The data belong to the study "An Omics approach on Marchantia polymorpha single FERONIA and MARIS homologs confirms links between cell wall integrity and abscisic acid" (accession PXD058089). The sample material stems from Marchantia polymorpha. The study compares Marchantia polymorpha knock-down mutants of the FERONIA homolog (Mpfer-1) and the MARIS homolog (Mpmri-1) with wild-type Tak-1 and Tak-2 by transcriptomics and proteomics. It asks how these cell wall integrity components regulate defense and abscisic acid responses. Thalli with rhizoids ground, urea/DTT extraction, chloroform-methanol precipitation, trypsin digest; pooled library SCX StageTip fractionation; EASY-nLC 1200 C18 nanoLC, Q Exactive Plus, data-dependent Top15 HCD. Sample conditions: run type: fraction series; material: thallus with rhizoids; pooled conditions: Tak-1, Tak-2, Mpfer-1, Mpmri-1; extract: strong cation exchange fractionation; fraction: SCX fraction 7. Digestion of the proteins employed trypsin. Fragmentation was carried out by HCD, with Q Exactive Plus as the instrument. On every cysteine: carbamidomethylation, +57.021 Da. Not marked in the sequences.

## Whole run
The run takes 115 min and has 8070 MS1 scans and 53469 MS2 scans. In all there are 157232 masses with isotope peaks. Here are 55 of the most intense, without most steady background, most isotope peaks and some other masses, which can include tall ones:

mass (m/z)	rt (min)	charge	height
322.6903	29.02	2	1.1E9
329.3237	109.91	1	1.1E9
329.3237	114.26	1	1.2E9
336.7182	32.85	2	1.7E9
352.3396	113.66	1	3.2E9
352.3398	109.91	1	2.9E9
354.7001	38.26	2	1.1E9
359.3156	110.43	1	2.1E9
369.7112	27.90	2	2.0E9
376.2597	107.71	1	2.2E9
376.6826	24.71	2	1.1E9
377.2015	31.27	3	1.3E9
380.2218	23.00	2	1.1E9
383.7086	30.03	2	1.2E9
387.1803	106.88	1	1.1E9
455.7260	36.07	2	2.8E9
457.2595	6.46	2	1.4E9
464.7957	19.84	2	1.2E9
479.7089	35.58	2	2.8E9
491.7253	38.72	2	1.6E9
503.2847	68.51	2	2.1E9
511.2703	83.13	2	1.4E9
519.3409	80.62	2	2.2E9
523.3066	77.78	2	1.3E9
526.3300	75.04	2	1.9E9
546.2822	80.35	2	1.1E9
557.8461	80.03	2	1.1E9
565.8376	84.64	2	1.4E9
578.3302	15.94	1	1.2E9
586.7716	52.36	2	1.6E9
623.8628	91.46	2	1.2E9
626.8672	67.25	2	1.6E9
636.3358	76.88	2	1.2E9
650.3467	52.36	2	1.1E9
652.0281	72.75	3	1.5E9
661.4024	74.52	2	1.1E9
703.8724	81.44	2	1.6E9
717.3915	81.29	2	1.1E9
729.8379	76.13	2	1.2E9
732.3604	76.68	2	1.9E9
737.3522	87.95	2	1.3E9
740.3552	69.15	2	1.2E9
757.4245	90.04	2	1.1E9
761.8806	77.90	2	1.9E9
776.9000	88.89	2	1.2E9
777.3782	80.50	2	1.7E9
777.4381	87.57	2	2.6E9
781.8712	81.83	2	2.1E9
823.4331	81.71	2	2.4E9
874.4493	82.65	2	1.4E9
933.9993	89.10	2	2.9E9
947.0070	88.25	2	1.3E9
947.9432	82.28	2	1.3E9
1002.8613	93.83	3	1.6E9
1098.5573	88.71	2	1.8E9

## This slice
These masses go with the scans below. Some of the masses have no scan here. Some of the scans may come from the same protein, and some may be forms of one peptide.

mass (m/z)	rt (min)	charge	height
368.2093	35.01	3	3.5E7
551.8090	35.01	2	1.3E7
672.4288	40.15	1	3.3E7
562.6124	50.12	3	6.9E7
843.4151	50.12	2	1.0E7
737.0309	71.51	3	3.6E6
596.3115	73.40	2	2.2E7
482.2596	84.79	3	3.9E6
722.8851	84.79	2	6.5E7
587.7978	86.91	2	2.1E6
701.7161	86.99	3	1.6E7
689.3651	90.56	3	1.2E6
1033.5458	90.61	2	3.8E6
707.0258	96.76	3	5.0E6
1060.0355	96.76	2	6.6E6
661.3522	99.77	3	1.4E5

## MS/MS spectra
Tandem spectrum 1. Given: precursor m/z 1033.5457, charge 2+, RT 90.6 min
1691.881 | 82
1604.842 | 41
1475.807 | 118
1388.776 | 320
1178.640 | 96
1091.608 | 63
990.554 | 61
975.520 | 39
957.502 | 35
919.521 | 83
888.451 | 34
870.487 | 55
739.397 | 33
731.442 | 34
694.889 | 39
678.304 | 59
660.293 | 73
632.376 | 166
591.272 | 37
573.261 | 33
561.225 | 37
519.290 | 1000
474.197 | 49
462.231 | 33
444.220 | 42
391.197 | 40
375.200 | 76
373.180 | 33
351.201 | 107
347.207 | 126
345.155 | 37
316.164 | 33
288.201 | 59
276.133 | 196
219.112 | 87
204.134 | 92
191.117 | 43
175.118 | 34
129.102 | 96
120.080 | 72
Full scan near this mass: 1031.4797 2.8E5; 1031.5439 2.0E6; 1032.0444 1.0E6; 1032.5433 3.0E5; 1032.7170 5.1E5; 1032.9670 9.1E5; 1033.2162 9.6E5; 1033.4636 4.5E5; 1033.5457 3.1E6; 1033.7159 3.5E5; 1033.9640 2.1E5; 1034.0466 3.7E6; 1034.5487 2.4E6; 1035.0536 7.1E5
Peptide call: AFGVSESPLSTASTVIPAFGK - almost certain
Peak identities: y5 519.290, y14 1388.776, b3 276.133, y6 632.376, a4 347.207, y15 1475.807, y3 351.201, y1-H2O 129.102, y12 1178.640, y2 204.134, b2 219.112, y9 919.521, y17 1691.881, b4 375.200, b7-H2O 660.293, immonium F 120.080, y11 1091.608, y10 990.554, b7 678.304, a2 191.117, b5-H2O 444.220, y16 1604.842, int FGVS 391.197, y14++ 694.889, b6 591.272, y7 731.442, b9 888.451, int PAF 316.164, b5 462.231, b6-H2O 573.261

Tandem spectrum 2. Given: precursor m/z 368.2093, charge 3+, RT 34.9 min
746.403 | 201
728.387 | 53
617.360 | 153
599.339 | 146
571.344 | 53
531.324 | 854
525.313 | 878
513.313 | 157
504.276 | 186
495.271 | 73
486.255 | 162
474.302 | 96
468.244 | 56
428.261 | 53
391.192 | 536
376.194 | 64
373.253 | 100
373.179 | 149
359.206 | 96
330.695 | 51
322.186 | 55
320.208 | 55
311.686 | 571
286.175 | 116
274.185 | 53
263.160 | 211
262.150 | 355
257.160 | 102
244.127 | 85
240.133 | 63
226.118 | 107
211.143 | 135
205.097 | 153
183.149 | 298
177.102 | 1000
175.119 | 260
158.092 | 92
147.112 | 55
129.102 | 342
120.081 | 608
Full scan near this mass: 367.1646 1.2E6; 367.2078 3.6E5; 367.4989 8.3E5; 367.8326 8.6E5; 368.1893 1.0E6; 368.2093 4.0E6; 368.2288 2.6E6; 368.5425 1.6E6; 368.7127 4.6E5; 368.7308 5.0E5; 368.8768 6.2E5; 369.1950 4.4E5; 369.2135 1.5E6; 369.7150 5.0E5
Peptide call: LDKELIESR - almost certain
Peak identities: y3 391.192, y2 262.150, y1 175.119, y6 746.403, y4 504.276, b4 486.255, y5 617.360, y3-H2O 373.179, b5 599.339, y1-NH3 158.092, y4-NH3++ 244.127, y8++ 495.271, b4-H2O 468.244, a5 571.344, y6-H2O 728.387

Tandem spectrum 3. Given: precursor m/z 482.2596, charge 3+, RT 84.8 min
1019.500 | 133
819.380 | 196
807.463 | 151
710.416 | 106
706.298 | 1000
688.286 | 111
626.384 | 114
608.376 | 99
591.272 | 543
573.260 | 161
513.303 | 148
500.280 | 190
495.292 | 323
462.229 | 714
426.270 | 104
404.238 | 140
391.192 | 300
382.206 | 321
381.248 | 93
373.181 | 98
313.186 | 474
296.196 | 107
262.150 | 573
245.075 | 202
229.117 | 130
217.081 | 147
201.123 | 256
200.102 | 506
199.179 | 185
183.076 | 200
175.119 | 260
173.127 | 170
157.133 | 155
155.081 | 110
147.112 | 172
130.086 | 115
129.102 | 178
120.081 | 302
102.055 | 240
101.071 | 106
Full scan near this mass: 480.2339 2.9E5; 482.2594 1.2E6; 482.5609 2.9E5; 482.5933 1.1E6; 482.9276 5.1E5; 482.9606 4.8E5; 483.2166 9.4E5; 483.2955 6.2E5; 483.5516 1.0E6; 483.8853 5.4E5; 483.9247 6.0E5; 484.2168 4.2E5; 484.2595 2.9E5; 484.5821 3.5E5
Peptide call: AQLISLLDEAESR - almost certain
Peak identities: y6 706.298, y4 462.229, y2 262.150, y5 591.272, b2 200.102, b3 313.186, b5-H2O 495.292, y3 391.192, y1 175.119, int IS 201.123, immonium E 102.055, int DE 245.075, b2-NH3 183.076, y7 819.380, int IS-CO 173.127, y5-H2O 573.260, b5 513.303, int ES 217.081, y9 1019.500, int LD 229.117, b6 626.384, y6-H2O 688.286, immonium Q 101.071, b4 426.270, b6-H2O 608.376, y3-H2O 373.181

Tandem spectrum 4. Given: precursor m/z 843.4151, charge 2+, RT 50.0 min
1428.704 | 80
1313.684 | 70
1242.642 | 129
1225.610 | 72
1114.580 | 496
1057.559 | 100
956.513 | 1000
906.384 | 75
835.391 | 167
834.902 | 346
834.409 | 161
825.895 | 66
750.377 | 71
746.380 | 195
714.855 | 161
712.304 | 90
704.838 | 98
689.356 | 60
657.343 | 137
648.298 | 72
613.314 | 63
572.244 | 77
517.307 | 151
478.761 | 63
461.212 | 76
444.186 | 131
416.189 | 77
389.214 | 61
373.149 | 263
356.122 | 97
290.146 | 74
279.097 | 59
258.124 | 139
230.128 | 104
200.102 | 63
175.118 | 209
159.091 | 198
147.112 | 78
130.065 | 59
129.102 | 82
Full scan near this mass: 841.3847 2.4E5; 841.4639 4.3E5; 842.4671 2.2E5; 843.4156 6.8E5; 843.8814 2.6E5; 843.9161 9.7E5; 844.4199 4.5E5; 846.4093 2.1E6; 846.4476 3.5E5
Peptide call: WADAQGTPLGGDKVDR - almost certain
Peak identities: y9 956.513, y11 1114.580, prec-NH3++ 834.902, b3 373.149, y1 175.118, immonium W 159.091, y7 746.380, y14++ 714.855, prec-H2O++ 834.409, y4 517.307, b2 258.124, y13++ 657.343, b4 444.186, y12 1242.642, a2 230.128, y10 1057.559, b7-H2O 712.304, y14 1428.704, b5 572.244, a4 416.189, y2 290.146, y12-NH3 1225.610, y15++ 750.377, y13 1313.684, int AQ 200.102, y12-NH3++ 613.314, y9++ 478.761, y3 389.214, y6 689.356

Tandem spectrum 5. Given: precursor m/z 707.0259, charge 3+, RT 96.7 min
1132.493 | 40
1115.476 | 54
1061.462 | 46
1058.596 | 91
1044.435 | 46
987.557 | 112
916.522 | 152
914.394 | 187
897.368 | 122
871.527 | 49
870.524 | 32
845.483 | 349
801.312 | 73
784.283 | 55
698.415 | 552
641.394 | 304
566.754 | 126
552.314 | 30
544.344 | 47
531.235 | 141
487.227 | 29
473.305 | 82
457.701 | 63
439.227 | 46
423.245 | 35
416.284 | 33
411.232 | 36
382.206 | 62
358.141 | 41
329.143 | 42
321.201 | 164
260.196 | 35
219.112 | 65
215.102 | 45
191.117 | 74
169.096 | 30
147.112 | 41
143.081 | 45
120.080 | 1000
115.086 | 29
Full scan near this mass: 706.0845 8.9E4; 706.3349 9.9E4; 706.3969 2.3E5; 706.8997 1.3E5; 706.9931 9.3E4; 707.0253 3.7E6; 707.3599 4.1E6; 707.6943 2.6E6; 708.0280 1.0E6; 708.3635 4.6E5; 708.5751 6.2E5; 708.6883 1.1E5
Peptide call: VDNWDGNLFAAAFGPAGGVLK - almost certain
Peak identities: immonium F 120.080, y8 698.415, y9 845.483, y7 641.394, b8 914.394, y7++ 321.201, y10 916.522, b8-NH3 897.368, y11 987.557, y12 1058.596, y5 473.305, int FA-CO 191.117, b7 801.312, int FA 219.112, int PAGGV 382.206, b7-NH3 784.283, b10-NH3 1115.476, y6 544.344, b9 1061.462, b9-NH3 1044.435, int AA 143.081, b2 215.102, b3 329.143, y1 147.112, b10 1132.493, y2 260.196, y9++ 423.245, y4 416.284, int PA 169.096, int AA-CO 115.086

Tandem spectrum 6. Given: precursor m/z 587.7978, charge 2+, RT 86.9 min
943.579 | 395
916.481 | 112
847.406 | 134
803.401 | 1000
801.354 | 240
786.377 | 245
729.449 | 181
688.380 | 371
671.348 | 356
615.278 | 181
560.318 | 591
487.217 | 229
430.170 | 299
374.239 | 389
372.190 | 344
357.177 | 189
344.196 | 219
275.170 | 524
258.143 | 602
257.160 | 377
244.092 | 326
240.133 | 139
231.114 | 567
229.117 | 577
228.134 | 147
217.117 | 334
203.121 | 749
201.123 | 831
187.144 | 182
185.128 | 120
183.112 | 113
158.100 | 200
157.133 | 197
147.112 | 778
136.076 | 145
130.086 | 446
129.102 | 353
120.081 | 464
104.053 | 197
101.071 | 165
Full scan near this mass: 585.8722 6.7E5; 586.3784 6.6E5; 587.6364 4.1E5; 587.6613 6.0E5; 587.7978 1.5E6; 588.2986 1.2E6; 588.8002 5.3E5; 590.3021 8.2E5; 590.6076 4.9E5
Peptide call: (pyro)-QFIDQWVQK - almost certain
Peak identities: y6 803.401, int ID-CO 201.123, y1 147.112, y2-NH3 258.143, y4 560.318, int ID 229.117, a2 231.114, y2 275.170, immonium F 120.081, y1-NH3 130.086, y3 374.239, y2-H2O 257.160, y5 688.380, y5-NH3 671.348, y1-H2O 129.102, b3 372.190, int DQ 244.092, int DQW 430.170, y6-NH3 786.377, b6 801.354, b4 487.217, a3 344.196, int IDQ 357.177, b5 615.278, immonium Q 101.071, int VQ 228.134, y7 916.481

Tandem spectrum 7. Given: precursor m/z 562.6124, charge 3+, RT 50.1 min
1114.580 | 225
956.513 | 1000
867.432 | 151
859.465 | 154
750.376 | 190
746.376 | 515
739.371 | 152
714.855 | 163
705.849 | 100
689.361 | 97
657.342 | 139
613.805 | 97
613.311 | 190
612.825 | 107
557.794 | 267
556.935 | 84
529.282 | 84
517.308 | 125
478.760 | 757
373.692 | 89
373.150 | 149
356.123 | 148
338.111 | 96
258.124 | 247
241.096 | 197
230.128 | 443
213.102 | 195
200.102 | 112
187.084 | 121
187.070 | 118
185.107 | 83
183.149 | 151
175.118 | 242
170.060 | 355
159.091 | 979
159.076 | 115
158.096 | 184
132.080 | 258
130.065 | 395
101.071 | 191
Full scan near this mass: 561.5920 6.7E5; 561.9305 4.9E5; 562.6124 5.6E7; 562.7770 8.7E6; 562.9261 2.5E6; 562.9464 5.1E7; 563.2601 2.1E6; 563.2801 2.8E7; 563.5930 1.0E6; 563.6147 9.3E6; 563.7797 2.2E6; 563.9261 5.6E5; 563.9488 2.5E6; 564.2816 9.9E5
Same neutral mass as scan 4, at another charge and at about the same time. Shared peaks include scan 4's y6, y7, y9, y9++, y11, y13++, y14++ and y15++.
Peptide call: WADAQGTPLGGDKVDR - almost certain
Peak identities: y9 956.513, immonium W 159.091, y9++ 478.760, y7 746.376, a2 230.128, y11++ 557.794, b2 258.124, y1 175.118, y11 1114.580, immonium Q 101.071, y15++ 750.376, y12-NH3++ 613.311, y14++ 714.855, y8 859.465, b3 373.150, y13++ 657.342, y4 517.308, int AD 187.070, int GT 159.076, int AQ 200.102, y12-H2O++ 612.825, y14-H2O++ 705.849, y6 689.361, y7++ 373.692, y10++ 529.282, prec-NH3+++ 556.935

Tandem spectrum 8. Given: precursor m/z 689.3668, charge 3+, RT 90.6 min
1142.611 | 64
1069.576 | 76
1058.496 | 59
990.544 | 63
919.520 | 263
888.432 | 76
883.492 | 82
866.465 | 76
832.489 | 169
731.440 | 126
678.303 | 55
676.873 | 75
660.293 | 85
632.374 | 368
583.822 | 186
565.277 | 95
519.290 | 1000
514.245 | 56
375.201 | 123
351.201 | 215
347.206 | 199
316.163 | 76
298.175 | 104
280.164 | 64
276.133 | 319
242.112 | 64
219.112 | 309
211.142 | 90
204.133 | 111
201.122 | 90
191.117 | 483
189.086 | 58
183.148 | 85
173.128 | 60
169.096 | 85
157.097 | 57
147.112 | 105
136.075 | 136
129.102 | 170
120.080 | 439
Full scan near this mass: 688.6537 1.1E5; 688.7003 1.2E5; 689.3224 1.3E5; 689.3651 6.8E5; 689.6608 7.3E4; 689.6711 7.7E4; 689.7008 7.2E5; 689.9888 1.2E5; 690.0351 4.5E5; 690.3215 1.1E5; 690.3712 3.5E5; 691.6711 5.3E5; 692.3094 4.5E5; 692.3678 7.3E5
The same neutral mass as scan 1, in a different charge state and at about the same time. The peaks in common include that scan's b4, b7, y2, y3, y5, y6, y7 and y9.
Peptide call: AFGVSESPLSTASTVIPAFGK - almost certain
Peak identities: y5 519.290, a2 191.117, immonium F 120.080, y6 632.374, b3 276.133, b2 219.112, y9 919.520, y3 351.201, a4 347.206, y1-H2O 129.102, y8 832.489, y7 731.440, b4 375.201, y2 204.133, y1 147.112, int SPL 298.175, int PL 211.142, int LS 201.122, int PA 169.096, int PL-CO 183.148, b7-H2O 660.293, int PAF 316.163, int SPL-H2O 280.164, int LS-CO 173.128, int ST 189.086, int GV 157.097, b7 678.303

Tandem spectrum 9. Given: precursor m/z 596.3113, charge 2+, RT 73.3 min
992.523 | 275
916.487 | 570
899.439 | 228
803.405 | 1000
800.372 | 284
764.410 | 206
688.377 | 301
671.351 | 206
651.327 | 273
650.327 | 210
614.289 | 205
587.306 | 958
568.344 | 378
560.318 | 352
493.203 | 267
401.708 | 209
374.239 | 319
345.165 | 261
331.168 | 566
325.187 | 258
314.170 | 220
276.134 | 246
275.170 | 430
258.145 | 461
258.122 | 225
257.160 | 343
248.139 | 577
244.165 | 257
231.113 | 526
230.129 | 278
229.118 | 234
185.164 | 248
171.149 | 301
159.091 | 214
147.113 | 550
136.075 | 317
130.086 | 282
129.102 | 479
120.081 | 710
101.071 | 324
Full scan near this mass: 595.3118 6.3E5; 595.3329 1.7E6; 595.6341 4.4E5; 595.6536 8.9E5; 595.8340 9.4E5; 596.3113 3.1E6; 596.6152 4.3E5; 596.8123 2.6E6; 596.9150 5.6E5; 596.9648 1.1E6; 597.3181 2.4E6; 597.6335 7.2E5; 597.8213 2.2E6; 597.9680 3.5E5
Compared with scan 6, this peptide measures about 17.03 Da heavier. Shared peaks include scan 6's y1, y2, y3, y4, y5, y6 and y7.
Peptide call: QFIDQWVQK - almost certain
Peak identities: y6 803.405, prec-H2O++ 587.306, immonium F 120.081, a2 248.139, y7 916.487, y1 147.113, y1-H2O 129.102, y2-NH3 258.145, y2 275.170, y4 560.318, y2-H2O 257.160, a1 101.071, y3 374.239, y5 688.377, b6-H2O 800.372, y1-NH3 130.086, b2 276.134, int ID 229.118, b7-H2O 899.439, b2-H2O 258.122, immonium W 159.091, y5-NH3 671.351, b5-H2O 614.289

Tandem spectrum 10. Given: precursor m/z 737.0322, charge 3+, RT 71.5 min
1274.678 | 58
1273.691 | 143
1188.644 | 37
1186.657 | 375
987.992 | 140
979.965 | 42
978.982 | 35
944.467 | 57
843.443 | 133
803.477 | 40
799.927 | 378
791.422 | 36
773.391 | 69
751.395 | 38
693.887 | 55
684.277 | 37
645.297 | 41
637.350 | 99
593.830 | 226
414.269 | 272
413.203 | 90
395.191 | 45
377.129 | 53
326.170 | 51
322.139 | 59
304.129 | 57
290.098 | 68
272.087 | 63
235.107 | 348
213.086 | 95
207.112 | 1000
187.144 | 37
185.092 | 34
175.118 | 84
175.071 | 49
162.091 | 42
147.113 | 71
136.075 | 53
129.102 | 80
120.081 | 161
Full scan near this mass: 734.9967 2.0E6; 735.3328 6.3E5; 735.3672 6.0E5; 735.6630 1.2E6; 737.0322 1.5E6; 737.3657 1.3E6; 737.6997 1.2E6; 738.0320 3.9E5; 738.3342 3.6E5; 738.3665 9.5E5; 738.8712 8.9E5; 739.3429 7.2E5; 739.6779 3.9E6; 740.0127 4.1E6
Peptide call: SFSSDSPDLSPSAQNFKPGLK - almost certain
Peak identities: a2 207.112, y15++ 799.927, y11 1186.657, b2 235.107, y4 414.269, y11++ 593.830, immonium F 120.081, y12 1273.691, y19++ 987.992, y16++ 843.443, y12++ 637.350, int PD 213.086, int SPDL 413.203, y1-H2O 129.102, y1 147.113, int SSD 290.098, int SSD-H2O 272.087, b3 322.139, b3-H2O 304.129, y18++ 944.467, y13++ 693.887, int SSDS 377.129, int PDL 326.170, int SS 175.071, int PSAQNF 645.297, y7 803.477, y14++ 751.395, y15-NH3++ 791.422, y19-H2O++ 978.982, int SP 185.092

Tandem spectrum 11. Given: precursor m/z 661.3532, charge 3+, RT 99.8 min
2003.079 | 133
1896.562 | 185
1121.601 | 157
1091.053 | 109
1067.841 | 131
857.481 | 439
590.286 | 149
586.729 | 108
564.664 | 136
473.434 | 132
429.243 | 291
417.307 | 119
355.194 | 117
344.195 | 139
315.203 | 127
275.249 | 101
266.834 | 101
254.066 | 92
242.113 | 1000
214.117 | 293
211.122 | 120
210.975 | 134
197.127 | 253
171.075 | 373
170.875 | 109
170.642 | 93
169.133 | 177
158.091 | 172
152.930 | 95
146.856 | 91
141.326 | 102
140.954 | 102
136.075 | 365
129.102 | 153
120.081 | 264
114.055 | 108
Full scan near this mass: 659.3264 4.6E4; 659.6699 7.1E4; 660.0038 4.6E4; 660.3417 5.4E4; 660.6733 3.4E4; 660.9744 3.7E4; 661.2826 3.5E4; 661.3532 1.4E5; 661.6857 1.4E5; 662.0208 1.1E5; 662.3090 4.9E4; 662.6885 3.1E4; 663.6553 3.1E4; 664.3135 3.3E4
Peptide call: (ac)-AGALPVFYTYPLAFNPAK - highly likely
Peak identities: b3 242.113, y8 857.481, b2 171.075, immonium Y 136.075, a3 214.117, y4 429.243, immonium F 120.081, int PV 197.127, int PV-CO 169.133, y10 1121.601, y1-H2O 129.102, int PVF 344.195, y3 315.203, b4 355.194, b1 114.055

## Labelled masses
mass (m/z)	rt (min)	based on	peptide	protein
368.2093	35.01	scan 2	LDKELIESR	TCHQD class glutathione S-transferase (A0A176VCP1)
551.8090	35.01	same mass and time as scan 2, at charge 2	LDKELIESR	TCHQD class glutathione S-transferase (A0A176VCP1)
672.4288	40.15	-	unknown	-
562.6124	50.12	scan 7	WADAQGTPLGGDKVDR	TCHQD class glutathione S-transferase (A0A176VCP1)
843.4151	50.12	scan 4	WADAQGTPLGGDKVDR	TCHQD class glutathione S-transferase (A0A176VCP1)
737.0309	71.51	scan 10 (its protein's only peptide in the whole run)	SFSSDSPDLSPSAQNFKPGLK	Uncharacterized protein (A0A176VIC1) (rests on one peptide)
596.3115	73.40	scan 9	QFIDQWVQK	TCHQD class glutathione S-transferase (A0A176VCP1)
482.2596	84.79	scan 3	AQLISLLDEAESR	TCHQD class glutathione S-transferase (A0A176VCP1)
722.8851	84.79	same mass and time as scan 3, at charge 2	AQLISLLDEAESR	TCHQD class glutathione S-transferase (A0A176VCP1)
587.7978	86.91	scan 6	(pyro)-QFIDQWVQK	TCHQD class glutathione S-transferase (A0A176VCP1)
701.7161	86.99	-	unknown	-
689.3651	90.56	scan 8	AFGVSESPLSTASTVIPAFGK	TCHQD class glutathione S-transferase (A0A176VCP1)
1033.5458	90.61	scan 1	AFGVSESPLSTASTVIPAFGK	TCHQD class glutathione S-transferase (A0A176VCP1)
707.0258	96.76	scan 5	VDNWDGNLFAAAFGPAGGVLK	TCHQD class glutathione S-transferase (A0A176VCP1)
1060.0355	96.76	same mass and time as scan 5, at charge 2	VDNWDGNLFAAAFGPAGGVLK	TCHQD class glutathione S-transferase (A0A176VCP1)
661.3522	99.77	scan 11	(ac)-AGALPVFYTYPLAFNPAK	TCHQD class glutathione S-transferase (A0A176VCP1)

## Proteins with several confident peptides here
- Scans 1, 2, 3, 4, 5, 6, 7, 8, 9 and 11: 7 peptides of TCHQD class glutathione S-transferase (AXG93_4101s1090, A0A176VCP1). These scans cover residues 114-131, 188-233, 282-294, 325-333 and 352-372 of its 382 residues.